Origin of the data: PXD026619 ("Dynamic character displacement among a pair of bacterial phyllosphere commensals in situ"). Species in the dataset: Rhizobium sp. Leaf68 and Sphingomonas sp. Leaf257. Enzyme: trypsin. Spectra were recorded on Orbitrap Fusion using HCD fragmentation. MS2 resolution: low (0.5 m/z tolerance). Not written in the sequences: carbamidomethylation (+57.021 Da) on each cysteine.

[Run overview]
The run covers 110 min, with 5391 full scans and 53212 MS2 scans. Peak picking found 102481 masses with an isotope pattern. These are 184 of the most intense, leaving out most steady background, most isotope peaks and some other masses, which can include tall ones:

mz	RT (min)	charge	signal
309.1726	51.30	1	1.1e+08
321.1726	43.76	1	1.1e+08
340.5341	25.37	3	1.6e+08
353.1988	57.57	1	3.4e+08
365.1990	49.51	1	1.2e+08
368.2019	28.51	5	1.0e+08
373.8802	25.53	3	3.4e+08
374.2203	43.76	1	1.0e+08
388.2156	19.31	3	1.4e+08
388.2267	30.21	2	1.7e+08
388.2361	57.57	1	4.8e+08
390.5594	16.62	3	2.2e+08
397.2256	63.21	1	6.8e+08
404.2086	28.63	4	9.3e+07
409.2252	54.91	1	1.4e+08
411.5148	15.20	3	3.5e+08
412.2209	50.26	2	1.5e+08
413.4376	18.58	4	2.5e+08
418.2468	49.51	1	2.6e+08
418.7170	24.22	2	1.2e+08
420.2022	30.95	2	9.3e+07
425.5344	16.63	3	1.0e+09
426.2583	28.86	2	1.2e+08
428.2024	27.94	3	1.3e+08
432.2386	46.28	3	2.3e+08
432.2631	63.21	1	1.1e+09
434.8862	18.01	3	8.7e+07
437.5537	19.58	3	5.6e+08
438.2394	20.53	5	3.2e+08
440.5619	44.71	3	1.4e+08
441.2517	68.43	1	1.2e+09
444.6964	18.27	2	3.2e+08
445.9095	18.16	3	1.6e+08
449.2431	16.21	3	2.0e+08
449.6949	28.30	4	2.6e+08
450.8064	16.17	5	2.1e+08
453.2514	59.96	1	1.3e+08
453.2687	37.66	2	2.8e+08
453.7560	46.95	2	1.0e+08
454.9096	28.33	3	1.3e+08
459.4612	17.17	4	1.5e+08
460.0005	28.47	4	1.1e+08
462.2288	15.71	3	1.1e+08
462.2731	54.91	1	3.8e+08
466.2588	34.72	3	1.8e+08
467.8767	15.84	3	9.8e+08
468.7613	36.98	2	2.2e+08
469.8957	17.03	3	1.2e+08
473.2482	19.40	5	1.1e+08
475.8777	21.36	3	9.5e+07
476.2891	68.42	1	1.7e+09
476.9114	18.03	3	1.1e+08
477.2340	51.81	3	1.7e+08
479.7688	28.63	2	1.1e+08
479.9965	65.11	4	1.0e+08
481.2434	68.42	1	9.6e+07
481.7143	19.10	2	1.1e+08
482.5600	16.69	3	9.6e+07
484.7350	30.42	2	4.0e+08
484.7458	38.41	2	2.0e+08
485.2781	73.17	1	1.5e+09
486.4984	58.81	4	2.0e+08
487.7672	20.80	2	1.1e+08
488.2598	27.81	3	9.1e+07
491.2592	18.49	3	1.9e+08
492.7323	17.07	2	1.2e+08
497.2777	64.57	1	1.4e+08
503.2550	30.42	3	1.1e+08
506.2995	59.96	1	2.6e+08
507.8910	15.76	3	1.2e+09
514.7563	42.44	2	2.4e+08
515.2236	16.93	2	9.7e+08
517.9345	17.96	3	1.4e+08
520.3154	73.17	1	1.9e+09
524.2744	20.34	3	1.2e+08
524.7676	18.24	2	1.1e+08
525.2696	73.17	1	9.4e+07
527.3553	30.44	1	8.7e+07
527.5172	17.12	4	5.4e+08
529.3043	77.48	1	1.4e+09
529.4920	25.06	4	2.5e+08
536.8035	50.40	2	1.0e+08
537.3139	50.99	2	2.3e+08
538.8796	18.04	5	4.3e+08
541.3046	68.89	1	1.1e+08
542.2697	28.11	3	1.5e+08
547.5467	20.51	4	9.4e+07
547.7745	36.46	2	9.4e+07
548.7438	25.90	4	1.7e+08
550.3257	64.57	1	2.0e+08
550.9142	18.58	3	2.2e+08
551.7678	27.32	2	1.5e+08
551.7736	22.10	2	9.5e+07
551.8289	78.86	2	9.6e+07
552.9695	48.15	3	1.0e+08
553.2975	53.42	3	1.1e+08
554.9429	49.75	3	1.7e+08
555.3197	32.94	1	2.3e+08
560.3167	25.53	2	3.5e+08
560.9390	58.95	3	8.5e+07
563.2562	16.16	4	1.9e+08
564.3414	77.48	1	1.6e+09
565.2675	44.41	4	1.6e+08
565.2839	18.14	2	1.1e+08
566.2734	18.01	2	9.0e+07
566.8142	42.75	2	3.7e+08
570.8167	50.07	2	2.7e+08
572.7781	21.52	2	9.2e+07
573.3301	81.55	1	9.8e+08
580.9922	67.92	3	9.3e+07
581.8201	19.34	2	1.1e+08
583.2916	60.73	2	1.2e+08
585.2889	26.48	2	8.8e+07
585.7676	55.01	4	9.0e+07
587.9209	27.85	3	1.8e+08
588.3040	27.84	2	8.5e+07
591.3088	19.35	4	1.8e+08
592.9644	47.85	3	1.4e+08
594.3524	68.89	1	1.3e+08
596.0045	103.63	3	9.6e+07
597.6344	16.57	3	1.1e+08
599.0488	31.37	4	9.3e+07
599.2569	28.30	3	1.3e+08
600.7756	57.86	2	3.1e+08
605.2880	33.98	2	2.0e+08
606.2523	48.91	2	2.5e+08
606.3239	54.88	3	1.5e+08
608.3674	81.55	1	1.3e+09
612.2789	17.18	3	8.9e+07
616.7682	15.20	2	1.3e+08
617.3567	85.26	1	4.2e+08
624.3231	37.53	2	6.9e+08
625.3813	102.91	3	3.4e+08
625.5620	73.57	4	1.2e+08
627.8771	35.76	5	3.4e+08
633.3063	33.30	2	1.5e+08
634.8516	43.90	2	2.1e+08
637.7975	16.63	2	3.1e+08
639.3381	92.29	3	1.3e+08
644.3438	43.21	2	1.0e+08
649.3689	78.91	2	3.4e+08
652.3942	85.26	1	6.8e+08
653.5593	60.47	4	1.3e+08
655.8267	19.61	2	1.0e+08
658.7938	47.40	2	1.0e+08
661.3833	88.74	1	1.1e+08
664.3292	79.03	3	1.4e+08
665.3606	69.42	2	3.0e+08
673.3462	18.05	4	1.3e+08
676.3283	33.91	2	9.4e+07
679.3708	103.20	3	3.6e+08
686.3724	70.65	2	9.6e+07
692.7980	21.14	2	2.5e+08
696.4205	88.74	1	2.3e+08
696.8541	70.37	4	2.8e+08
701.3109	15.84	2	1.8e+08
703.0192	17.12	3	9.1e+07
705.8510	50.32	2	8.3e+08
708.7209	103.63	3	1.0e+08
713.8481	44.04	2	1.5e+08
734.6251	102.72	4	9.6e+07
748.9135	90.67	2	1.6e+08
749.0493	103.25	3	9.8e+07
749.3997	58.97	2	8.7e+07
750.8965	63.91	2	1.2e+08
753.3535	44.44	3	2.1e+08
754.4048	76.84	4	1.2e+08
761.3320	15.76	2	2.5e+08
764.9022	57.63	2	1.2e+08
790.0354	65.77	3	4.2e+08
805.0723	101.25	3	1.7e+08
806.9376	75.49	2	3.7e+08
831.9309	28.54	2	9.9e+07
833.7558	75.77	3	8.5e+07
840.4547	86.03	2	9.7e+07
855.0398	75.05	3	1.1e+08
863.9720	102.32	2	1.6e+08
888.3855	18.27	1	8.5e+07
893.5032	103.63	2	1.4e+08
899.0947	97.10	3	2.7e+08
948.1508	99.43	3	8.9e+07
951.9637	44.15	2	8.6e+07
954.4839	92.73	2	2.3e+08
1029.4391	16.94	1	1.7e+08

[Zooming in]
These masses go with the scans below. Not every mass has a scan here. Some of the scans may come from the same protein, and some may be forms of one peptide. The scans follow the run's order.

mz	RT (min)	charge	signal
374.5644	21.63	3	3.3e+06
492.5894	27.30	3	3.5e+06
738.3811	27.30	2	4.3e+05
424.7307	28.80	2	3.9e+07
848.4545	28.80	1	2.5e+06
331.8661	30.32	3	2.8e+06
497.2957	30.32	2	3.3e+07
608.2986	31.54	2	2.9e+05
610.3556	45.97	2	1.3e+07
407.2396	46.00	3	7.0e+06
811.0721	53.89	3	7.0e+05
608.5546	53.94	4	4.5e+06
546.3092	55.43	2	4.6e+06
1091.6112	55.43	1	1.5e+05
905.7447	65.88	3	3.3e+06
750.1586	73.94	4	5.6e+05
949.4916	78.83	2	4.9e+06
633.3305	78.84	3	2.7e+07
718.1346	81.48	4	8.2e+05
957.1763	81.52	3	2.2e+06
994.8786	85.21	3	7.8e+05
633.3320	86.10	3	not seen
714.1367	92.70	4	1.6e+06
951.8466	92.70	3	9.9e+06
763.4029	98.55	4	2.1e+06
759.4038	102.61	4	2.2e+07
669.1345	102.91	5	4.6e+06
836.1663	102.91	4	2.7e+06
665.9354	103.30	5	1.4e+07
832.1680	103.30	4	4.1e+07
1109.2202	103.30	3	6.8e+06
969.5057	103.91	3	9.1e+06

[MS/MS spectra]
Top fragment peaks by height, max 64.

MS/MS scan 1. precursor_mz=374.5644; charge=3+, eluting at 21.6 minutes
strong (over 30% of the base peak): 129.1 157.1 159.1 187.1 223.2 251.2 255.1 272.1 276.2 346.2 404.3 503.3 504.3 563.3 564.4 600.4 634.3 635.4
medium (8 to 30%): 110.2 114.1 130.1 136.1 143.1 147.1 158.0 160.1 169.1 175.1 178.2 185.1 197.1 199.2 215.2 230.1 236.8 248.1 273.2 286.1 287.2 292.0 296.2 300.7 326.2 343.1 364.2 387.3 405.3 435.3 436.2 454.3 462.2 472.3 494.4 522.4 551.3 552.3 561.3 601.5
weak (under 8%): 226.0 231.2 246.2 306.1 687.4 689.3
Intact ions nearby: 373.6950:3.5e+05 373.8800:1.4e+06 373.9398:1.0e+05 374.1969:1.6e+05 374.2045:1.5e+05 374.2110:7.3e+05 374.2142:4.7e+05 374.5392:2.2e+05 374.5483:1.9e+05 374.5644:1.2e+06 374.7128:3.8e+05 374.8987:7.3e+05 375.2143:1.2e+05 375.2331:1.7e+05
Fragment matches:
ion	m/z
y1 +K	147.1
y3 +TR	404.3
y4 +V	503.3
y5 +P	600.4
y5++	300.7
y6 +S	687.4
b2 +HL	251.2
b3 +L	364.2
b4 +A	435.3
b5 +S	522.4
y1-H2O	129.1
b3-H2O	346.2
a2	223.2
y3 M+1	405.3
y5 M+1	601.5
First choice: HLLASPVTRK
Match confidence: very likely, 95%
From: NAD-dependent succinate-semialdehyde dehydrogenase (N4G62_06415, A0ABU5LP03, Sphingomonas sanguinis)

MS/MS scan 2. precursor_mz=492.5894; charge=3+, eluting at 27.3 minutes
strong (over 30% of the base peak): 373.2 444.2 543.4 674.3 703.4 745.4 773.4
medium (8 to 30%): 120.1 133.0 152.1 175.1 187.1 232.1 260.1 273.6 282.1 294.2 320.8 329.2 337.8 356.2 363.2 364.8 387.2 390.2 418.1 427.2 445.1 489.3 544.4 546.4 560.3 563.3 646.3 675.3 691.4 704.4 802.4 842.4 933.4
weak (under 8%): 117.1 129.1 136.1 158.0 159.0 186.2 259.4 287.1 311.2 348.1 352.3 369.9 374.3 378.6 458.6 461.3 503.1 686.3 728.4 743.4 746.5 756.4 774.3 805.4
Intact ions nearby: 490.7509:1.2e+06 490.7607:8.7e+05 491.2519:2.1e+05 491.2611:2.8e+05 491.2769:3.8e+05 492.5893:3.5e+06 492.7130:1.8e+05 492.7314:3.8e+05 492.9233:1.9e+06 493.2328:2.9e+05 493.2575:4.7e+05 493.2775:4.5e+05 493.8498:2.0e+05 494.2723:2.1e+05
Fragment matches:
ion	m/z
y1 +R	175.1
y3 +PT	373.2
y3++	187.1
y4 +A	444.2
y5 +V	543.4
y6 +C	703.4
y6++	352.3
y7 +V	802.4
b3 +FRN	418.1
b4 +A	489.3
b5 +G	546.4
b5++	273.6
b6 +Q	674.3
b6++	337.8
b7 +V	773.4
b7++	387.2
b8 +C	933.4
y3-NH3	356.2
y6-NH3	686.3
b2-NH3	287.1
b7-NH3	756.4
a3	390.2
a4	461.3
b6-NH3++ or b6-H2O++	329.2
immonium F	120.1
y3 M+1	374.3
y4 M+1	445.1
y5 M+1	544.4
b6 M+1	675.3
y6 M+1	704.4
b7 M+1	774.3
First choice: FRNAGQVCVAPTR
Match confidence: near certain, 99%
From: NAD-dependent succinate-semialdehyde dehydrogenase (N4G62_06415, A0ABU5LP03, Sphingomonas sanguinis)

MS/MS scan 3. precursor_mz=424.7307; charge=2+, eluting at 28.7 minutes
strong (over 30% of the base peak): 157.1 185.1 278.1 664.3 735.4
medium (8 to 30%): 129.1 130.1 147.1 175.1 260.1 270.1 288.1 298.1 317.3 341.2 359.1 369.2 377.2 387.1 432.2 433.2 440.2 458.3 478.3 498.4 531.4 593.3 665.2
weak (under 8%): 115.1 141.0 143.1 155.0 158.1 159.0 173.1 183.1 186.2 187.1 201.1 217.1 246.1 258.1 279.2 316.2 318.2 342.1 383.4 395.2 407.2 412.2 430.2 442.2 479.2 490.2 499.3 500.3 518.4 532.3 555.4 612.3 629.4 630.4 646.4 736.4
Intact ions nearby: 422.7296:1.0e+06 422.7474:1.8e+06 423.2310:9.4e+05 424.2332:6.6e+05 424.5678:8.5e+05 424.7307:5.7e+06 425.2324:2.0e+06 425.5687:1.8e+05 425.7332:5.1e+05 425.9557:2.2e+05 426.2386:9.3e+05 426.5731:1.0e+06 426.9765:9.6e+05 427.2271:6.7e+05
Fragment matches:
ion	m/z
y1 +K	147.1
y2 +M	278.1
y3 +V	377.2
y4 +T	478.3
y5 +D	593.3
y6 +A	664.3
y7 +A	735.4
b2 +LA	185.1
y1-H2O	129.1
y2-H2O	260.1
y6-H2O	646.4
a2	157.1
y3-H2O or y7-H2O++	359.1
y4 M+1	479.2
y6 M+1	665.2
y7 M+1	736.4
First choice: LAADTVMK
Match confidence: near certain, 99%
From: NAD-dependent succinate-semialdehyde dehydrogenase (N4G62_06415, A0ABU5LP03, Sphingomonas sanguinis)

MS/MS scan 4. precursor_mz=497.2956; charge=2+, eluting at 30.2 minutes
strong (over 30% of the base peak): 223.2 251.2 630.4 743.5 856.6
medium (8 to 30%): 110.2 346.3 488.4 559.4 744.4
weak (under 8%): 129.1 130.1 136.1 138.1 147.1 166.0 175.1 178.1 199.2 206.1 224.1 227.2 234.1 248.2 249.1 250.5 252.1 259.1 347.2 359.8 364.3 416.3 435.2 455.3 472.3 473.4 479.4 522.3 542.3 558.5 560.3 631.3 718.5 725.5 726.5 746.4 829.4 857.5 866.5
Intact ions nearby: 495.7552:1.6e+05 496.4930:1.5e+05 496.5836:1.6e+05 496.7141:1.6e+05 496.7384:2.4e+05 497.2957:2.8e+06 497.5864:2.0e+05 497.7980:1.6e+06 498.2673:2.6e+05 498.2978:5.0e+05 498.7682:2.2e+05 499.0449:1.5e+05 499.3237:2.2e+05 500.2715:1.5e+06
Relative to scan 1, the neutral mass is about 128.09 Da lighter. Recurring here: scan 1's b2, b3 and b4. Shifted by that mass: scan 1's y5 to 472.3 (y4 here), y6 to 559.4 (y5 here).
Fragment matches:
ion	m/z
y1 +R	175.1
y4 +PVT	472.3
y5 +S	559.4
y6 +A	630.4
y7 +L	743.5
y8 +L	856.6
b2 +HL	251.2
b3 +L	364.3
b4 +A	435.2
b7 +SPV	718.5
y4-NH3	455.3
b3-H2O	346.3
a2	223.2
parent-H2O++	488.4
y4 M+1	473.4
y5 M+1	560.3
y6 M+1	631.3
y7 M+1	744.4
y8 M+1	857.5
First choice: HLLASPVTR
Match confidence: near certain, 99%
From: NAD-dependent succinate-semialdehyde dehydrogenase (N4G62_06415, A0ABU5LP03, Sphingomonas sanguinis)

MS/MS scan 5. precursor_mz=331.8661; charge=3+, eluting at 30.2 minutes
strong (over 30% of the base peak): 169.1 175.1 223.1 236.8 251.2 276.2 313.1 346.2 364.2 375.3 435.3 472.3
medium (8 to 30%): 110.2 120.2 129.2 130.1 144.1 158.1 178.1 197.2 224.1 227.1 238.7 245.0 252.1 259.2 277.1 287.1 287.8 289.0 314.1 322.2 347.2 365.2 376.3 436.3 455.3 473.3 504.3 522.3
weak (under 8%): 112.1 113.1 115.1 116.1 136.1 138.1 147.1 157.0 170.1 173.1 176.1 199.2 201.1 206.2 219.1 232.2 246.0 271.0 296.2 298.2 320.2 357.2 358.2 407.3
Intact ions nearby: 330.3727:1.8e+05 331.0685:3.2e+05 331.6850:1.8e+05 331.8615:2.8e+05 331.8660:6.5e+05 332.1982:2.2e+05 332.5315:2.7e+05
The same neutral mass as scan 4, in a different charge state and at about the same time. Recurring here: that scan's b2, b3, b4, y1 and y4.
Fragment matches:
ion	m/z
y1 +R	175.1
y2 +T	276.2
y3 +V	375.3
y4 +P	472.3
y4++	236.8
b2 +HL	251.2
b3 +L	364.2
b4 +A	435.3
b5 +S	522.3
y1-NH3	158.1
y2-NH3	259.2
y3-H2O	357.2
y3-NH3	358.2
y4-NH3	455.3
b3-H2O	346.2
b5-H2O	504.3
a2	223.1
b3 M+1	365.2
y3 M+1	376.3
b4 M+1	436.3
y4 M+1	473.3
First choice: HLLASPVTR
Match confidence: near certain, 99%
From: NAD-dependent succinate-semialdehyde dehydrogenase (N4G62_06415, A0ABU5LP03, Sphingomonas sanguinis)

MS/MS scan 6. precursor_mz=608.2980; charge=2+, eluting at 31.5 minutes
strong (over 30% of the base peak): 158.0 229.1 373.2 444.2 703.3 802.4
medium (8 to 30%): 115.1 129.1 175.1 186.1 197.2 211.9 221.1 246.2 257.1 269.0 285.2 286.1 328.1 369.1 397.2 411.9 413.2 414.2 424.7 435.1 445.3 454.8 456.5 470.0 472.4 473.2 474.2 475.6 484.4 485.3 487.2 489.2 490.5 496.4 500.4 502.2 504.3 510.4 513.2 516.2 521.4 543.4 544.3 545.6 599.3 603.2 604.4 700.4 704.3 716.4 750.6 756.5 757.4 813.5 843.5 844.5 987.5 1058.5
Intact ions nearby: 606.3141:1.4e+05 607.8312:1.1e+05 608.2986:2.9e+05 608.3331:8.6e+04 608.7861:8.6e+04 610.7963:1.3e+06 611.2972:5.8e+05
Compared with scan 2, the neutral mass is about 260.16 Da lighter. The peaks in common include scan 2's y1, y3, y4, y5, y6 and y7. Shifted by that mass: that scan's b3 to 158.0 (b1 here), b4 to 229.1 (b2 here), b5 to 286.1 (b3 here), b6 to 414.2 (b4 here), b7 to 513.2 (b5 here).
Fragment matches:
ion	m/z
y1 +R	175.1
y3 +PT	373.2
y4 +A	444.2
y5 +V	543.4
y6 +C	703.3
y7 +V	802.4
y9 +GQ	987.5
y10 +A	1058.5
b1 +[+43.0058]-N	158.0
b2 +A	229.1
b3 +G	286.1
b4 +Q	414.2
b5 +V	513.2
b8 +CVA	843.5
b3-NH3	269.0
b4-NH3	397.2
parent-H2O++	599.3
y4 M+1	445.3
y6 M+1	704.3
First choice: [+43.0058]-NAGQVCVAPTR
Match confidence: likely, 80%
From: NAD-dependent succinate-semialdehyde dehydrogenase (N4G62_06415, A0ABU5LP03, Sphingomonas sanguinis), if the peptide is right

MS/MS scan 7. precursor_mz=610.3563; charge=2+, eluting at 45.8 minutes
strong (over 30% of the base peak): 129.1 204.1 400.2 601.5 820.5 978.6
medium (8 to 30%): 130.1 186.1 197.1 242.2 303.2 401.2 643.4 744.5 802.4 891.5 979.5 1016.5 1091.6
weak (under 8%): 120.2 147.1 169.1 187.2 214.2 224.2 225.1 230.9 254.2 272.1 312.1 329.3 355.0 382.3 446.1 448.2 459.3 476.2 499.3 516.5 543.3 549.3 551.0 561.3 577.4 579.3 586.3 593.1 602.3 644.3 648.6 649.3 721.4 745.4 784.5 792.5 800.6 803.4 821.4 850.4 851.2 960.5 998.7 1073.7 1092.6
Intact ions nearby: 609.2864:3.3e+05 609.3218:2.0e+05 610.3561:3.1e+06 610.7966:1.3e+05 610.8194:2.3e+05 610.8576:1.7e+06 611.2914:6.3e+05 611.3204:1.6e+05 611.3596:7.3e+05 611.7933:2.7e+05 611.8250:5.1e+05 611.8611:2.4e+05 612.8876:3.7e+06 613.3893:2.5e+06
Fragment matches:
ion	m/z
y1 +K	147.1
y2 +G	204.1
y3 +V	303.2
y4 +P	400.2
y5 +V	499.3
y6 +S	586.3
y7 +G	643.4
y8 +T	744.5
y9 +F	891.5
y10 +S	978.6
y11 +L	1091.6
b2 +KL	242.2
b3 +S	329.3
b4 +F	476.2
b5 +T	577.4
b7 +GS	721.4
b8 +V	820.5
b10 +PV	1016.5
y1-H2O	129.1
y2-H2O	186.1
y4-H2O	382.3
y10-H2O	960.5
b2-H2O	224.2
b2-NH3	225.1
b3-NH3	312.1
b4-NH3	459.3
b8-H2O	802.4
b10-H2O	998.7
a2	214.2
a4	448.2
a5	549.3
a8	792.5
parent-H2O++	601.5
immonium F	120.2
y4 M+1	401.2
y7 M+1	644.3
y8 M+1	745.4
b8 M+1	821.4
y10 M+1	979.5
y11 M+1	1092.6
First choice: KLSFTGSVPVGK
Match confidence: near certain, 99%
From: NAD-dependent succinate-semialdehyde dehydrogenase (N4G62_06415, A0ABU5LP03, Sphingomonas sanguinis)

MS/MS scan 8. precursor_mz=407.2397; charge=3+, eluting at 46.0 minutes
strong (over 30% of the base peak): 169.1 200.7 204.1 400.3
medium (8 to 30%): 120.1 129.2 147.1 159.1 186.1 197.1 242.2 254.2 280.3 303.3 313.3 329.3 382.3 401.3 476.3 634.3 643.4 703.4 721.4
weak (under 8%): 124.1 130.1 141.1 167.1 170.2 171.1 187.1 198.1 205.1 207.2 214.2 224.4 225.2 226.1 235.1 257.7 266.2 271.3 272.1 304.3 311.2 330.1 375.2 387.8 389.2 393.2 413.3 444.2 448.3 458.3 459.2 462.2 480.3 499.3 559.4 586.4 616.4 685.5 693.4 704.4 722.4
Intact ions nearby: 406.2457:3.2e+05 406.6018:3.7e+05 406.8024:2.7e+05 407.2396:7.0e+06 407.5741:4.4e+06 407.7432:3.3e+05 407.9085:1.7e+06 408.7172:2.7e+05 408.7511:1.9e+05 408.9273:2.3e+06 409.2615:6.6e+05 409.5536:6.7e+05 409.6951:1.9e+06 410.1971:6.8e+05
Same neutral mass as scan 7, at another charge and at about the same time. The peaks in common include that scan's b7, y1, y2, y3, y4, y5, y6 and y7.
Fragment matches:
ion	m/z
y1 +K	147.1
y2 +G	204.1
y3 +V	303.3
y4 +P	400.3
y4++	200.7
y5 +V	499.3
y6 +S	586.4
y7 +G	643.4
b2 +KL	242.2
b3 +S	329.3
b4 +F	476.3
b6 +TG	634.3
b7 +S	721.4
y1-H2O	129.2
y2-H2O	186.1
y4-H2O	382.3
y7-H2O++	313.3
b3-H2O	311.2
b4-H2O	458.3
b5-H2O	559.4
b6-H2O	616.4
b7-H2O	703.4
a2	214.2
immonium F	120.1
y4 M+1	401.3
b7 M+1	722.4
First choice: KLSFTGSVPVGK
Match confidence: near certain, 99%
From: NAD-dependent succinate-semialdehyde dehydrogenase (N4G62_06415, A0ABU5LP03, Sphingomonas sanguinis)

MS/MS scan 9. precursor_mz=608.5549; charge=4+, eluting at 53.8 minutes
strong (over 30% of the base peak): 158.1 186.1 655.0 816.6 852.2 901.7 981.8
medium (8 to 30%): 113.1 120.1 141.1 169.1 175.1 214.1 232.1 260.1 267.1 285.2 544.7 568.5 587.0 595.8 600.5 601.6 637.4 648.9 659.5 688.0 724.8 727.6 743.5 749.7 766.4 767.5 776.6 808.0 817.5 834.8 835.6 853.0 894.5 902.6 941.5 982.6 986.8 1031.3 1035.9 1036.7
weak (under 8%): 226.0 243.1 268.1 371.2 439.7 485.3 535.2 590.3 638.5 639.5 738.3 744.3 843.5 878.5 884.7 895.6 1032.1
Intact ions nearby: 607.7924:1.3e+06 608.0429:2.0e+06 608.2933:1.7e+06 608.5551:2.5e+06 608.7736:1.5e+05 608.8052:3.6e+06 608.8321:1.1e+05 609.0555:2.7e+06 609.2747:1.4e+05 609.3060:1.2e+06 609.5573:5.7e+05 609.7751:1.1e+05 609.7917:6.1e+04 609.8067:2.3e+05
Fragment matches:
ion	m/z
y1 +R	175.1
y5	637.4
y6 +E	766.4
y7 +Q	894.5
y10++ +FHV	639.5
y13++ +PTR	816.6
y14++ +A	852.2
y15++ +V	901.7
y16++ +C	981.8
y16+++	655.0
y17++ +V	1031.3
y17+++	688.0
b2 +NA	186.1
b3 +G	243.1
b4 +Q	371.2
b2-NH3	169.1
b3-NH3	226.0
a2	158.1
immonium F	120.1
y6 M+1	767.5
y7 M+1	895.6
First choice: NAGQVCVAPTRFHVQEGIYER
Match confidence: near certain, 99%
From: NAD-dependent succinate-semialdehyde dehydrogenase (N4G62_06415, A0ABU5LP03, Sphingomonas sanguinis)

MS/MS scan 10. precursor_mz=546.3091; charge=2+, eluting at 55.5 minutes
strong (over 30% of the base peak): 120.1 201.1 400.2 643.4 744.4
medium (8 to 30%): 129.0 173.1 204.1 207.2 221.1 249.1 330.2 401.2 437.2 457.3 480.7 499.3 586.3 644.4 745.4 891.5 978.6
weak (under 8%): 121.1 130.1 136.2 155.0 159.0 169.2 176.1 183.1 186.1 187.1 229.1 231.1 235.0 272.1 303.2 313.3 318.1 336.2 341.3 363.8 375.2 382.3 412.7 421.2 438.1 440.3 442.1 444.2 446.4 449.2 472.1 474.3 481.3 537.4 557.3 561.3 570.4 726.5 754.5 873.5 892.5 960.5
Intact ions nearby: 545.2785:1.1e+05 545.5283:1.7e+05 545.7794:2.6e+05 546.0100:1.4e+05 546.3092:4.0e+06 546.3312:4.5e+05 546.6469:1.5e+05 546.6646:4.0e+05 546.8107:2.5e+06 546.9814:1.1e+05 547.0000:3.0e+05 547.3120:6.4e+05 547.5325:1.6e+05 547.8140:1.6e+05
Against scan 8, the neutral mass is about 128.09 Da lighter. Recurring here: scan 8's y2, y3, y4, y5, y6 and y7. Shifted by that mass: that scan's b3 to 201.1 (b2 here).
Fragment matches:
ion	m/z
y2 +GK	204.1
y3 +V	303.2
y4 +P	400.2
y5 +V	499.3
y6 +S	586.3
y7 +G	643.4
y8 +T	744.4
y9 +F	891.5
y9++	446.4
y10 +S	978.6
b2 +LS	201.1
b4 +FT	449.2
y1-H2O	129.0
y2-H2O	186.1
y4-H2O	382.3
y8-H2O	726.5
y9-H2O	873.5
y9-H2O++	437.2
y10-H2O	960.5
b2-H2O	183.1
b3-H2O	330.2
a2	173.1
a4	421.2
parent-H2O++	537.4
immonium F	120.1
y4 M+1	401.2
y7 M+1	644.4
y8 M+1	745.4
y9 M+1	892.5
First choice: LSFTGSVPVGK
Match confidence: near certain, 99%
From: NAD-dependent succinate-semialdehyde dehydrogenase (N4G62_06415, A0ABU5LP03, Sphingomonas sanguinis)

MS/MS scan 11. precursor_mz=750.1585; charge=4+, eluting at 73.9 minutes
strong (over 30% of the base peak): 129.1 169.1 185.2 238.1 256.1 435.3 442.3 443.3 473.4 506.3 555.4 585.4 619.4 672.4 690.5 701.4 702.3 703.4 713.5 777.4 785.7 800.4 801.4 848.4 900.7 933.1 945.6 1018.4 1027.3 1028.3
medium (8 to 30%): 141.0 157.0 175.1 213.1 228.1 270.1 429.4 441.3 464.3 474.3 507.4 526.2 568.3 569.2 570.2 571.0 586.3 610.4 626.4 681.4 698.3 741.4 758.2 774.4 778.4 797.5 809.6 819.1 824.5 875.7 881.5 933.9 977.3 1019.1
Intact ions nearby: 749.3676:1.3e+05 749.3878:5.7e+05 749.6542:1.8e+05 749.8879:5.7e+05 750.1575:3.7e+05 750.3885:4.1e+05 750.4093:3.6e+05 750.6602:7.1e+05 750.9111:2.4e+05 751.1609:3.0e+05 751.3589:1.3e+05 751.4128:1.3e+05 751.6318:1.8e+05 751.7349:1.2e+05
Fragment matches:
ion	m/z
y1 +R	175.1
y3 +IM[+15.9949]	435.3
y4 +A	506.3
y5 +I	619.4
y6 +A	690.5
y7 +S	777.4
y8 +A	848.4
y9 +P	945.6
y9++	473.4
b6	610.4
b7 +A	681.4
b9 +AG	809.6
b20++	1027.3
b22+++ +PA	741.4
y6-H2O	672.4
y4 M+1	507.4
y7 M+1	778.4
First choice: KISPAIAAGCSVILKPSEETPASAIAIM[+15.9949]R
Match confidence: very likely, 90%
From: NAD-dependent succinate-semialdehyde dehydrogenase (N4G62_06415, A0ABU5LP03, Sphingomonas sanguinis)

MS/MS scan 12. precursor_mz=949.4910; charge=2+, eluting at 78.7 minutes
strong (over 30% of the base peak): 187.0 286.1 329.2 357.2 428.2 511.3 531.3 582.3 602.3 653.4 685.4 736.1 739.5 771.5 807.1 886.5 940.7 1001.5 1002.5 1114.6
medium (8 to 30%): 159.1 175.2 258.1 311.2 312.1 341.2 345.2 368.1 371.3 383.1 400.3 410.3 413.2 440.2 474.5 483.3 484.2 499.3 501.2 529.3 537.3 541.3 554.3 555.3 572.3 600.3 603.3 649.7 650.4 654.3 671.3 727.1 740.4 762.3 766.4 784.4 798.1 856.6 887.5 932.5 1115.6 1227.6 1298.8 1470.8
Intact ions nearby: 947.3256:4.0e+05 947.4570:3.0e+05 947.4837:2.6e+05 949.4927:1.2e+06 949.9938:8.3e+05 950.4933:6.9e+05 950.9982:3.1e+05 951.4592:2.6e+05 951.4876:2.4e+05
Fragment matches:
ion	m/z
y1 +R	175.2
y3 +AV	345.2
y5 +GE	531.3
y6 +A	602.3
y7 +H	739.5
y8 +F	886.5
y9 +D	1001.5
y10 +L	1114.6
y11 +L	1227.6
y12 +A	1298.8
y13++ +A	685.4
y14 +T	1470.8
y14++	736.1
y15++ +A	771.5
y16++ +A	807.1
y17++ +V	856.6
b2 +GE	187.0
b3 +V	286.1
b4 +A	357.2
b5 +A	428.2
b6 +T	529.3
b7 +A	600.3
b8 +A	671.3
b9 +L	784.4
y14-H2O++	727.1
y16-H2O++	798.1
b5-H2O	410.3
b6-H2O	511.3
b7-H2O	582.3
b8-H2O	653.4
b9-H2O	766.4
a2	159.1
a3	258.1
a4	329.2
a5	400.3
a7	572.3
y9++ or a6	501.2
parent-H2O++	940.7
y6 M+1	603.3
b8-H2O M+1	654.3
y7 M+1	740.4
y8 M+1	887.5
y9 M+1	1002.5
y10 M+1	1115.6
First choice: GEVAATAALLDFHAGEAVR
Match confidence: near certain, 99%
From: NAD-dependent succinate-semialdehyde dehydrogenase (N4G62_06415, A0ABU5LP03, Sphingomonas sanguinis)

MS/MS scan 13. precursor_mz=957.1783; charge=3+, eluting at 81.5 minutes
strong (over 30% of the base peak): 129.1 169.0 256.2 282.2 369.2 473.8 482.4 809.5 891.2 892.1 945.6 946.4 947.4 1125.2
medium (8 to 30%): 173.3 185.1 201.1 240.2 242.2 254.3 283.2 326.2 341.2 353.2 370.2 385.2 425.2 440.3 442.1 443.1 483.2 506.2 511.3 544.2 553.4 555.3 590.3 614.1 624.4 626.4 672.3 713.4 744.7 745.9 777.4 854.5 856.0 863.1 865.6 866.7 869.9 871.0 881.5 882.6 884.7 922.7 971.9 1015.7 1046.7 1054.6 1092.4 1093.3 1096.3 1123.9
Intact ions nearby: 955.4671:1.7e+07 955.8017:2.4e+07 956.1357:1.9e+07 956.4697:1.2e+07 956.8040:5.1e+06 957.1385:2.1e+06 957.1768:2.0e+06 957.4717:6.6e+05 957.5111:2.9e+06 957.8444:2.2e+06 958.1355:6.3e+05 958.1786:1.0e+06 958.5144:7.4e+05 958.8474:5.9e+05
Against scan 11, this peptide measures about 128.09 Da lighter. The peaks in common include that scan's y4, y7 and y9. Shifted by that mass: that scan's b6 to 482.4 (b5 here), b7 to 553.4 (b6 here).
Fragment matches:
ion	m/z
y4	506.2
y7 +SAI	777.4
y9 +PA	945.6
y16++	865.6
y21++	1123.9
b2 +IS	201.1
b4 +PA	369.2
b5 +I	482.4
b6 +A	553.4
b7 +A	624.4
a4 or b8++	341.2
b4 M+1	370.2
y9 M+1	946.4
First choice: ISPAIAAGCSVILKPSEETPASAIAIM[+15.9949]R
Match confidence: very likely, 90%
From: NAD-dependent succinate-semialdehyde dehydrogenase (N4G62_06415, A0ABU5LP03, Sphingomonas sanguinis)

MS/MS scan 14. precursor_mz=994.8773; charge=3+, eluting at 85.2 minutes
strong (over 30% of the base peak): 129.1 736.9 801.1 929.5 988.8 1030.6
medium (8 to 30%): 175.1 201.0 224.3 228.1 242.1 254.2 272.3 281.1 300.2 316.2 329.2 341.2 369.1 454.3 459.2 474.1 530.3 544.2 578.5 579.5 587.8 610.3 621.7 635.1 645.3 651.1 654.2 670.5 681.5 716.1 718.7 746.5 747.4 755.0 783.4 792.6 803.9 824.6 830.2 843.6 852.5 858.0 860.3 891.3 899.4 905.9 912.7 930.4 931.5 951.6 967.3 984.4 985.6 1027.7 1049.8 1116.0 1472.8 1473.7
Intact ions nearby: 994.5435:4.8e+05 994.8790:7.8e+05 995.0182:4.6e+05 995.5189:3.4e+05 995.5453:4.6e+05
Fragment matches:
ion	m/z
y1 +R	175.1
y9	929.5
y10 +T	1030.6
y14	1472.8
y14++	736.9
y15++ +K	801.1
y21++	1116.0
b2 +KI	242.1
b3 +S	329.2
b6 +PAI	610.3
b7 +A	681.5
b7++	341.2
b12++	578.5
b13++ +I	635.1
b16++ +LKP	803.9
b2-H2O	224.3
b15-H2O++	746.5
parent-H2O+++	988.8
y9 M+1	930.4
y14 M+1	1473.7
First choice: KISPAIAAGCSVILKPSEETPASAIAIMR selected as M+1
Match confidence: near certain, 99%
From: NAD-dependent succinate-semialdehyde dehydrogenase (N4G62_06415, A0ABU5LP03, Sphingomonas sanguinis)

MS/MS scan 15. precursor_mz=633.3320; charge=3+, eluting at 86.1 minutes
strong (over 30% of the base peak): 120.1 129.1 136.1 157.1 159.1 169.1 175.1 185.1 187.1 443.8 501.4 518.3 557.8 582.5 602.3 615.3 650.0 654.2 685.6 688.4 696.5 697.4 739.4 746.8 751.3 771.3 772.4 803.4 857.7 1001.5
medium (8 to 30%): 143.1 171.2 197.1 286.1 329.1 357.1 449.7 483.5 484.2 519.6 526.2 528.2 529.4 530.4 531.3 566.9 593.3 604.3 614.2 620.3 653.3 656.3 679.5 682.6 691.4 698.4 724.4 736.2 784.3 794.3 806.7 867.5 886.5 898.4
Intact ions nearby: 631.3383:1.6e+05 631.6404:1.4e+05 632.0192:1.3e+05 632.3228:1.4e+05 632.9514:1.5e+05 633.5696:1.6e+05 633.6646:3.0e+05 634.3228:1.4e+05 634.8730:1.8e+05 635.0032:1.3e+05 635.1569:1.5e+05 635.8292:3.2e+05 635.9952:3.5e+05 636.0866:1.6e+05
The same neutral mass as scan 12, at another charge, but 7 min later. Shared peaks include that scan's y5, y6, y7, y8, y9, y13++, y14++ and y15++.
Fragment matches:
ion	m/z
y1 +R	175.1
y5	531.3
y6 +A	602.3
y7 +H	739.4
y8 +F	886.5
y8++	443.8
y9 +D	1001.5
y9++	501.4
y10++ +L	557.8
y12++ +AL	650.0
y13++ +A	685.6
y14++ +T	736.2
y15++ +A	771.3
b2 +GE	187.1
b3 +V	286.1
b4 +A	357.1
b6 +AT	529.4
b9 +AAL	784.3
y1-H2O	157.1
b2-H2O	169.1
b8-H2O	653.3
a2	159.1
immonium F	120.1
First choice: GEVAATAALLDFHAGEAVR
Match confidence: near certain, 99%
From: NAD-dependent succinate-semialdehyde dehydrogenase (N4G62_06415, A0ABU5LP03, Sphingomonas sanguinis)

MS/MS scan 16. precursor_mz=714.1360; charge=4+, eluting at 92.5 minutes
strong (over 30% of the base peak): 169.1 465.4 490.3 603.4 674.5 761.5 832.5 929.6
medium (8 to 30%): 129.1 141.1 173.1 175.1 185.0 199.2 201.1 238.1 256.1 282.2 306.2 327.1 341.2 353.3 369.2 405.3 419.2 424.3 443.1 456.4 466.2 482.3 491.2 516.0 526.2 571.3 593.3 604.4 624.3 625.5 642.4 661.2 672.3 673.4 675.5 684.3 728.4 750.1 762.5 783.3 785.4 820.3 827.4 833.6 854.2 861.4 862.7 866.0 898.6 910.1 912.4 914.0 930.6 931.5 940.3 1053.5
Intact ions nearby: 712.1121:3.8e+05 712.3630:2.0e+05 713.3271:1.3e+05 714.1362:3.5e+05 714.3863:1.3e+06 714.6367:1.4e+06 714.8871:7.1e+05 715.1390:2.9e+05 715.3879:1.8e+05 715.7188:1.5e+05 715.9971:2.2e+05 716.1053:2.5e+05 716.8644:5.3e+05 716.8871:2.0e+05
Relative to scan 13, this peptide measures about 16.00 Da lighter. Recurring here: that scan's b2, b4, b5 and b7. Moved by the same mass: scan 13's y4 to 490.3, y7 to 761.5, y9 to 929.6.
Fragment matches:
ion	m/z
y1 +R	175.1
y2 +M	306.2
y3 +I	419.2
y4 +A	490.3
y5 +I	603.4
y6 +A	674.5
y7 +S	761.5
y8 +A	832.5
y9 +P	929.6
y9++	465.4
y10++ +T	516.0
y17++	914.0
b2 +IS	201.1
b4 +PA	369.2
b5 +I	482.3
b7 +AA	624.3
a2	173.1
a4 or b8++	341.2
y4 M+1	491.2
y5 M+1	604.4
y6 M+1	675.5
y7 M+1	762.5
y8 M+1	833.6
y9 M+1	930.6
First choice: ISPAIAAGCSVILKPSEETPASAIAIMR
Match confidence: near certain, 99%
From: NAD-dependent succinate-semialdehyde dehydrogenase (N4G62_06415, A0ABU5LP03, Sphingomonas sanguinis)

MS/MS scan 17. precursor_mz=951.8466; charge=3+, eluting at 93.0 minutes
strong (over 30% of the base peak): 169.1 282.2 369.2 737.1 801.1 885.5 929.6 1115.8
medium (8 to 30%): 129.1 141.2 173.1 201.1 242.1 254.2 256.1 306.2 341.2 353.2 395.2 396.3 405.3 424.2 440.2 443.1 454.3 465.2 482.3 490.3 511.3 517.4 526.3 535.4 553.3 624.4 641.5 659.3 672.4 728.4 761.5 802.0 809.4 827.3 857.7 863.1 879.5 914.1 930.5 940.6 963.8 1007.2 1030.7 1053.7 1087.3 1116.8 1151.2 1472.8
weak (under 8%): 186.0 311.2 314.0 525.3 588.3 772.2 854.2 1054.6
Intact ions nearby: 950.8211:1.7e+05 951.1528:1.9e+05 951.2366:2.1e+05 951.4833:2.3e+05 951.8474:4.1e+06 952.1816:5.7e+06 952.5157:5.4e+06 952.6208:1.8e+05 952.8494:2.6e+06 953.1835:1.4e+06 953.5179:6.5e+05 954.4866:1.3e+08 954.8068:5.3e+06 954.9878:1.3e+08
The same neutral mass as scan 16, at another charge and at about the same time. Recurring here: that scan's b4, b5, b7, y2, y4, y7, y9 and y17++.
Fragment matches:
ion	m/z
y2 +MR	306.2
y4 +AI	490.3
y7 +SAI	761.5
y9 +PA	929.6
y10 +T	1030.7
y14	1472.8
y14++	737.1
y15++ +K	801.1
y16++ +L	857.7
y17++ +I	914.1
y18++ +V	963.8
y19++ +S	1007.2
y20++ +C	1087.3
y21++ +G	1115.8
y22++ +A	1151.2
y26+++	885.5
b2 +IS	201.1
b4 +PA	369.2
b5 +I	482.3
b6 +A	553.3
b7 +A	624.4
b6-H2O	535.4
a2	173.1
a6	525.3
y9 M+1	930.5
First choice: ISPAIAAGCSVILKPSEETPASAIAIMR
Match confidence: near certain, 99%
From: NAD-dependent succinate-semialdehyde dehydrogenase (N4G62_06415, A0ABU5LP03, Sphingomonas sanguinis)

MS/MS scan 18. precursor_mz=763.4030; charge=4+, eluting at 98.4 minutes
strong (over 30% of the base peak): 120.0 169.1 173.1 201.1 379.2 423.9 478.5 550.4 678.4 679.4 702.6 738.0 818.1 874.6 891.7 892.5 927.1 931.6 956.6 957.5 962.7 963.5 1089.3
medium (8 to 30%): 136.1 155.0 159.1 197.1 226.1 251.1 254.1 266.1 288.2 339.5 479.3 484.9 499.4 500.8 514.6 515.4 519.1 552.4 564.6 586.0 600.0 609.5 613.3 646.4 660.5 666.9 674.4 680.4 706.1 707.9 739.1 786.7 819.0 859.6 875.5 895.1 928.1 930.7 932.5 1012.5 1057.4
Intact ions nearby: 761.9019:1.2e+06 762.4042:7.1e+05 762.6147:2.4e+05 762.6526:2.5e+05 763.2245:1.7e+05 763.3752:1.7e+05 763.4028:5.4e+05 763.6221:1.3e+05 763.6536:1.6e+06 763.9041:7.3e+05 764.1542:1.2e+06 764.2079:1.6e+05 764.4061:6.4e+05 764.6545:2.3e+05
Fragment matches:
ion	m/z
y4	499.4
y5 +N	613.3
y7 +VM[+15.9949]	859.6
y8 +P	956.6
y9++ +F	552.4
y10++ +N	609.5
y11++ +W	702.6
y12++ +A	738.0
y13++ +C	818.1
y14++ +F	891.7
y15++ +A	927.1
y16++ +A	962.7
y17++ +V	1012.5
y19++ +GP	1089.3
b2 +SL	201.1
b5 +VLH	550.4
b6 +Q	678.4
b8 +PV	874.6
b9 +G	931.6
b11++ +PV	564.6
b12++ +A	600.0
b6-H2O	660.5
a2	173.1
immonium F	120.0
immonium W	159.1
b6 M+1	679.4
b8 M+1	875.5
b9 M+1	932.5
y8 M+1	957.5
First choice: SLVLHQPVGPVAAFCAWNFPVM[+15.9949]NPVRK
Match confidence: near certain, 99%
From: NAD-dependent succinate-semialdehyde dehydrogenase (N4G62_06415, A0ABU5LP03, Sphingomonas sanguinis)

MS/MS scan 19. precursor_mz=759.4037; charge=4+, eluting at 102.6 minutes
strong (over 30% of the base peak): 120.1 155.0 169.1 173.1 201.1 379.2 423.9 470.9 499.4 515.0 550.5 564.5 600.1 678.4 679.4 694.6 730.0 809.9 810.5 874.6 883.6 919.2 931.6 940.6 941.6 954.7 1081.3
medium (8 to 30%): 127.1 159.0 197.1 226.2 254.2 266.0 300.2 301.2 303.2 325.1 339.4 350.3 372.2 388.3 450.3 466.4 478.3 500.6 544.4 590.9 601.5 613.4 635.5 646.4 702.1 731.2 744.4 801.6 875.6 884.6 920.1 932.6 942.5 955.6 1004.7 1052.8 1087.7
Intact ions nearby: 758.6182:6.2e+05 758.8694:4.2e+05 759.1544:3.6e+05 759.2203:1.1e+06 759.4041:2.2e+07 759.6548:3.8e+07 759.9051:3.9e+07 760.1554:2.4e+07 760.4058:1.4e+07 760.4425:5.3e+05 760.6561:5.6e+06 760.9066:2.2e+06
Relative to scan 18, the neutral mass is about 16.00 Da lighter. The peaks in common include scan 18's b5, b6, b8, b9, b11++, b12++, y4 and y5. Moved by the same mass, divided by the ion's charge: scan 18's y8 to 940.6, y9++ to 544.4, y10++ to 601.5, y11++ to 694.6, y12++ to 730.0.
Fragment matches:
ion	m/z
y2 +RK	303.2
y4 +PV	499.4
y5 +N	613.4
y6 +M	744.4
y8 +PV	940.6
y8++	470.9
y9 +F	1087.7
y9++	544.4
y10++ +N	601.5
y11++ +W	694.6
y12++ +A	730.0
y13++ +C	809.9
y14++ +F	883.6
y15++ +A	919.2
y16++ +A	954.7
y18++ +PV	1052.8
y18+++	702.1
y19++ +G	1081.3
b2 +SL	201.1
b3 +V	300.2
b5 +LH	550.5
b6 +Q	678.4
b7++ +P	388.3
b8 +V	874.6
b9 +G	931.6
b9++	466.4
b10++ +P	515.0
b11++ +V	564.5
b12++ +A	600.1
b13++ +A	635.5
a2	173.1
immonium F	120.1
immonium W	159.0
b6 M+1	679.4
b8 M+1	875.6
b9 M+1	932.6
y8 M+1	941.6
First choice: SLVLHQPVGPVAAFCAWNFPVMNPVRK
Match confidence: near certain, 99%
From: NAD-dependent succinate-semialdehyde dehydrogenase (N4G62_06415, A0ABU5LP03, Sphingomonas sanguinis)

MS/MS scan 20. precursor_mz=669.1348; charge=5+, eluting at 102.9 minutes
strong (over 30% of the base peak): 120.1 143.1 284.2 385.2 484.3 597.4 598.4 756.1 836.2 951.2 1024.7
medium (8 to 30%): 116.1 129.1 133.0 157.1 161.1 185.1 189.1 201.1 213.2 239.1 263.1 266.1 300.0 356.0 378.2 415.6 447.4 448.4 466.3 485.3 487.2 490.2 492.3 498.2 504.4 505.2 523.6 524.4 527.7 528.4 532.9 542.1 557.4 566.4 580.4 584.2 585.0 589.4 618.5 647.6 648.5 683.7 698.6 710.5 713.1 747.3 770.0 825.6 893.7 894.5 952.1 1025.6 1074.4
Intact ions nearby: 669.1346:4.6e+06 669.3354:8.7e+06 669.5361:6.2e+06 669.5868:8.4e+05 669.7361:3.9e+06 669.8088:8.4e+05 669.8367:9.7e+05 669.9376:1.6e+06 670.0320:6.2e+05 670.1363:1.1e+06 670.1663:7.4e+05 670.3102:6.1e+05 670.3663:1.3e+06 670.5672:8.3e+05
Fragment matches:
ion	m/z
y2 +HK	284.2
y3 +T	385.2
y4 +V	484.3
y5 +L	597.4
y6 +L	710.5
y6++	356.0
y7 +D	825.6
y12++	698.6
y13++ +D	756.1
y15++ +DC	893.7
y16++ +D	951.2
y17++ +F	1024.7
y17+++	683.7
b2 +ST	189.1
b10++	492.3
b11++ +V	542.1
b12++ +L	598.4
y4-H2O	466.3
y5-NH3	580.4
b15-H2O++	770.0
a2	161.1
y14++ or b16++	836.2
immonium F	120.1
y4 M+1	485.3
First choice: STM[+15.9949]ELGGHGPVLVFDDCDLDKTLDLLVTHK
Match confidence: near certain, 99%
From: NAD-dependent succinate-semialdehyde dehydrogenase (N4G62_06415, A0ABU5LP03, Sphingomonas sanguinis)

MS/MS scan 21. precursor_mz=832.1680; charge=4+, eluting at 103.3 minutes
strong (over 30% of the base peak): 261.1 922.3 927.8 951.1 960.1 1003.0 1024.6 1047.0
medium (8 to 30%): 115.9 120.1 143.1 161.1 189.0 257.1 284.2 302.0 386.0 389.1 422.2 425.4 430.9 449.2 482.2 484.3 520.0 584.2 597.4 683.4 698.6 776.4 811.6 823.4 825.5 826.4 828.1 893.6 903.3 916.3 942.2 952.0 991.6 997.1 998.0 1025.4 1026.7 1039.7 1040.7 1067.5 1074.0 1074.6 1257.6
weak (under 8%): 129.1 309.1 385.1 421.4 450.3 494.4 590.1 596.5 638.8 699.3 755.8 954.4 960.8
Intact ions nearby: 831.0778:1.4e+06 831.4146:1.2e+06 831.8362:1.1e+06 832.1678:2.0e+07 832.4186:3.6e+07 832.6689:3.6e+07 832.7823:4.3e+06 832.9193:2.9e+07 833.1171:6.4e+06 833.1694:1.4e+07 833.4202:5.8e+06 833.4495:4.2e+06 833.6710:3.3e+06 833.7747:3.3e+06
Compared with scan 20, this peptide measures about 15.99 Da lighter. The peaks in common include scan 20's y4, y5, y7, y12++, y13++, y15++, y16++ and y17++.
Fragment matches:
ion	m/z
y2 +HK	284.2
y3 +T	385.1
y4 +V	484.3
y5 +L	597.4
y7 +DL	825.5
y9 +TL	1039.7
y12++ +LDK	698.6
y13++ +D	755.8
y15++ +DC	893.6
y16++ +D	951.1
y17++ +F	1024.6
y18++ +V	1074.0
y22++	1257.6
y24+++ +GH	903.3
y25+++ +G	922.3
y26+++ +L	960.1
y27+++ +E	1003.0
b2 +ST	189.0
b4 +ME	449.2
y1-H2O	129.1
a2	161.1
immonium F	120.1
First choice: STMELGGHGPVLVFDDCDLDKTLDLLVTHK
Match confidence: near certain, 99%
From: NAD-dependent succinate-semialdehyde dehydrogenase (N4G62_06415, A0ABU5LP03, Sphingomonas sanguinis)

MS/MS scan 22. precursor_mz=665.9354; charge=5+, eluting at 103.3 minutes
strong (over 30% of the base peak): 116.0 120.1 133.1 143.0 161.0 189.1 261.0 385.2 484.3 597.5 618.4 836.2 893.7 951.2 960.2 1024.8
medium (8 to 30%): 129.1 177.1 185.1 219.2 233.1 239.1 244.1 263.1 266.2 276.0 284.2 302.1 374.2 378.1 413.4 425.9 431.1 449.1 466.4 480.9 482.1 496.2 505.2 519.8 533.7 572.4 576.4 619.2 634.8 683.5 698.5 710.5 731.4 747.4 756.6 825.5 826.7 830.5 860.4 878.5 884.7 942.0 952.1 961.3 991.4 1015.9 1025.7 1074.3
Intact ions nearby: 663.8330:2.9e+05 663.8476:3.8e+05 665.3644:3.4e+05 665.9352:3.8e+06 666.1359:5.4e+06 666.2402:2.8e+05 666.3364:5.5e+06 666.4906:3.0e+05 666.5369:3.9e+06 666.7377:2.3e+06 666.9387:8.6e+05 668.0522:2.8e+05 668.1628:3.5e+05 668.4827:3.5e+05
Same neutral mass as scan 21, in a different charge state and at about the same time. Recurring here: that scan's y4, y5, y7, y12++, y15++, y16++, y17++ and y26+++.
Fragment matches:
ion	m/z
y2 +HK	284.2
y3 +T	385.2
y4 +V	484.3
y5 +L	597.5
y6 +L	710.5
y7 +D	825.5
y7++	413.4
y12++	698.5
y14++ +CD	836.2
y15++ +D	893.7
y16++ +D	951.2
y17++ +F	1024.8
y26+++	960.2
b2 +ST	189.1
b4 +ME	449.1
b11++	533.7
y1-H2O	129.1
y2-H2O	266.2
a2	161.0
y18++ or y29-H2O+++	1074.3
immonium F	120.1
First choice: STMELGGHGPVLVFDDCDLDKTLDLLVTHK
Match confidence: near certain, 99%
From: NAD-dependent succinate-semialdehyde dehydrogenase (N4G62_06415, A0ABU5LP03, Sphingomonas sanguinis)

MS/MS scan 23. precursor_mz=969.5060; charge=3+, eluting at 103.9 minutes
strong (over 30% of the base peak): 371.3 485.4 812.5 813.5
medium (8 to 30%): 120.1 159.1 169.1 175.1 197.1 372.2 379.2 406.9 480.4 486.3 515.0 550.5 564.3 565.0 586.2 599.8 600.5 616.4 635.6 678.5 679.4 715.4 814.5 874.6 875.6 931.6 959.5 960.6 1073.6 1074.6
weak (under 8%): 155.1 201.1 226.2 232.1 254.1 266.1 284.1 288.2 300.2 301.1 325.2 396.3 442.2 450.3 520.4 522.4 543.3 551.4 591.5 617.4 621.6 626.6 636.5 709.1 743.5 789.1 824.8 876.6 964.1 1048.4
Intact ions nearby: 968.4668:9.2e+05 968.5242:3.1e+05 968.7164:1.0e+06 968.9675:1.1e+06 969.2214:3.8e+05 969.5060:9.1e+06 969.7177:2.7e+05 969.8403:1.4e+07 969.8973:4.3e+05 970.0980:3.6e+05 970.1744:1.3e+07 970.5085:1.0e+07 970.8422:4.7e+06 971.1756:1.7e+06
Relative to scan 19, the neutral mass is about 128.09 Da lighter. The peaks in common include that scan's b5, b6, b8, b9, b10++, b11++, b12++ and b13++. Moved by the same mass: scan 19's y2 to 175.1 (y1 here), y4 to 371.3 (y3 here), y5 to 485.4 (y4 here), y6 to 616.4 (y5 here), y8 to 812.5 (y7 here).
Fragment matches:
ion	m/z
y1 +R	175.1
y3 +PV	371.3
y4 +N	485.4
y5 +M	616.4
y6 +V	715.4
y7 +P	812.5
y7++	406.9
y8 +F	959.5
y8++	480.4
y9 +N	1073.6
b2 +SL	201.1
b3 +V	300.2
b5 +LH	550.5
b6 +Q	678.5
b8 +PV	874.6
b9 +G	931.6
b10++ +P	515.0
b11++ +V	564.3
b12++ +A	599.8
b13++ +A	635.6
b14++ +F	709.1
b15++ +C	789.1
b13-H2O++	626.6
a5	522.4
immonium F	120.1
immonium W	159.1
y3 M+1	372.2
y4 M+1	486.3
b5 M+1	551.4
y5 M+1	617.4
y7 M+1	813.5
b8 M+1	875.6
First choice: SLVLHQPVGPVAAFCAWNFPVMNPVR
Match confidence: near certain, 99%
From: NAD-dependent succinate-semialdehyde dehydrogenase (N4G62_06415, A0ABU5LP03, Sphingomonas sanguinis)

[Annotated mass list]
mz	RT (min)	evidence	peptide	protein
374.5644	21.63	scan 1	HLLASPVTRK	NAD-dependent succinate-semialdehyde dehydrogenase (A0ABU5LP03)
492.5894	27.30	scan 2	FRNAGQVCVAPTR	NAD-dependent succinate-semialdehyde dehydrogenase (A0ABU5LP03)
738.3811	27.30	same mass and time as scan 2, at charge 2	FRNAGQVCVAPTR	NAD-dependent succinate-semialdehyde dehydrogenase (A0ABU5LP03)
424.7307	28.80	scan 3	LAADTVMK	NAD-dependent succinate-semialdehyde dehydrogenase (A0ABU5LP03)
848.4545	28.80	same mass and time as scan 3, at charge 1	LAADTVMK	NAD-dependent succinate-semialdehyde dehydrogenase (A0ABU5LP03)
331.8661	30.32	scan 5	HLLASPVTR	NAD-dependent succinate-semialdehyde dehydrogenase (A0ABU5LP03)
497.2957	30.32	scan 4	HLLASPVTR	NAD-dependent succinate-semialdehyde dehydrogenase (A0ABU5LP03)
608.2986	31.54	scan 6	[+43.0058]-NAGQVCVAPTR (uncertain)	NAD-dependent succinate-semialdehyde dehydrogenase (A0ABU5LP03), if the peptide is right
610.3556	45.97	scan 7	KLSFTGSVPVGK	NAD-dependent succinate-semialdehyde dehydrogenase (A0ABU5LP03)
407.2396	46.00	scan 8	KLSFTGSVPVGK	NAD-dependent succinate-semialdehyde dehydrogenase (A0ABU5LP03)
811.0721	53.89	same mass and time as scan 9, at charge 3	NAGQVCVAPTRFHVQEGIYER	NAD-dependent succinate-semialdehyde dehydrogenase (A0ABU5LP03)
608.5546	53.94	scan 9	NAGQVCVAPTRFHVQEGIYER	NAD-dependent succinate-semialdehyde dehydrogenase (A0ABU5LP03)
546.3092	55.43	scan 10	LSFTGSVPVGK	NAD-dependent succinate-semialdehyde dehydrogenase (A0ABU5LP03)
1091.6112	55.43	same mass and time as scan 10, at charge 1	LSFTGSVPVGK	NAD-dependent succinate-semialdehyde dehydrogenase (A0ABU5LP03)
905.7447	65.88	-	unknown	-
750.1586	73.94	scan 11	KISPAIAAGCSVILKPSEETPASAIAIM[+15.9949]R	NAD-dependent succinate-semialdehyde dehydrogenase (A0ABU5LP03)
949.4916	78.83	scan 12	GEVAATAALLDFHAGEAVR	NAD-dependent succinate-semialdehyde dehydrogenase (A0ABU5LP03)
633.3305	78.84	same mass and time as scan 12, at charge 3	GEVAATAALLDFHAGEAVR	NAD-dependent succinate-semialdehyde dehydrogenase (A0ABU5LP03)
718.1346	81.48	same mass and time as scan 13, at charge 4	ISPAIAAGCSVILKPSEETPASAIAIM[+15.9949]R	NAD-dependent succinate-semialdehyde dehydrogenase (A0ABU5LP03)
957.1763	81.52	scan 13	ISPAIAAGCSVILKPSEETPASAIAIM[+15.9949]R	NAD-dependent succinate-semialdehyde dehydrogenase (A0ABU5LP03)
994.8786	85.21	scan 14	KISPAIAAGCSVILKPSEETPASAIAIMR selected as M+1	NAD-dependent succinate-semialdehyde dehydrogenase (A0ABU5LP03)
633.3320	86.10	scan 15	GEVAATAALLDFHAGEAVR	NAD-dependent succinate-semialdehyde dehydrogenase (A0ABU5LP03)
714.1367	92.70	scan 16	ISPAIAAGCSVILKPSEETPASAIAIMR	NAD-dependent succinate-semialdehyde dehydrogenase (A0ABU5LP03)
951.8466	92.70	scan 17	ISPAIAAGCSVILKPSEETPASAIAIMR	NAD-dependent succinate-semialdehyde dehydrogenase (A0ABU5LP03)
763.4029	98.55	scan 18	SLVLHQPVGPVAAFCAWNFPVM[+15.9949]NPVRK	NAD-dependent succinate-semialdehyde dehydrogenase (A0ABU5LP03)
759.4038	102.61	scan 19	SLVLHQPVGPVAAFCAWNFPVMNPVRK	NAD-dependent succinate-semialdehyde dehydrogenase (A0ABU5LP03)
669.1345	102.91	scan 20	STM[+15.9949]ELGGHGPVLVFDDCDLDKTLDLLVTHK	NAD-dependent succinate-semialdehyde dehydrogenase (A0ABU5LP03)
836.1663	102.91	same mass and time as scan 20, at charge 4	STM[+15.9949]ELGGHGPVLVFDDCDLDKTLDLLVTHK	NAD-dependent succinate-semialdehyde dehydrogenase (A0ABU5LP03)
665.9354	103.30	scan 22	STMELGGHGPVLVFDDCDLDKTLDLLVTHK	NAD-dependent succinate-semialdehyde dehydrogenase (A0ABU5LP03)
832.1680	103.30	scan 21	STMELGGHGPVLVFDDCDLDKTLDLLVTHK	NAD-dependent succinate-semialdehyde dehydrogenase (A0ABU5LP03)
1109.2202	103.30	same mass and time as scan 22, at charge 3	STMELGGHGPVLVFDDCDLDKTLDLLVTHK	NAD-dependent succinate-semialdehyde dehydrogenase (A0ABU5LP03)
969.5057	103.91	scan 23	SLVLHQPVGPVAAFCAWNFPVMNPVR	NAD-dependent succinate-semialdehyde dehydrogenase (A0ABU5LP03)

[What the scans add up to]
- Scans 1, 2, 3, 4, 5, 7, 8, 9, 10, 11, 12, 13, 14, 15, 16, 17, 18, 19, 20, 21, 22 and 23: 13 peptides of NAD-dependent succinate-semialdehyde dehydrogenase (N4G62_06415, A0ABU5LP03, Sphingomonas sanguinis). These scans cover residues 106-124, 138-192, 217-237 and 242-302 of its 479 residues. Scan 6 may belong here too.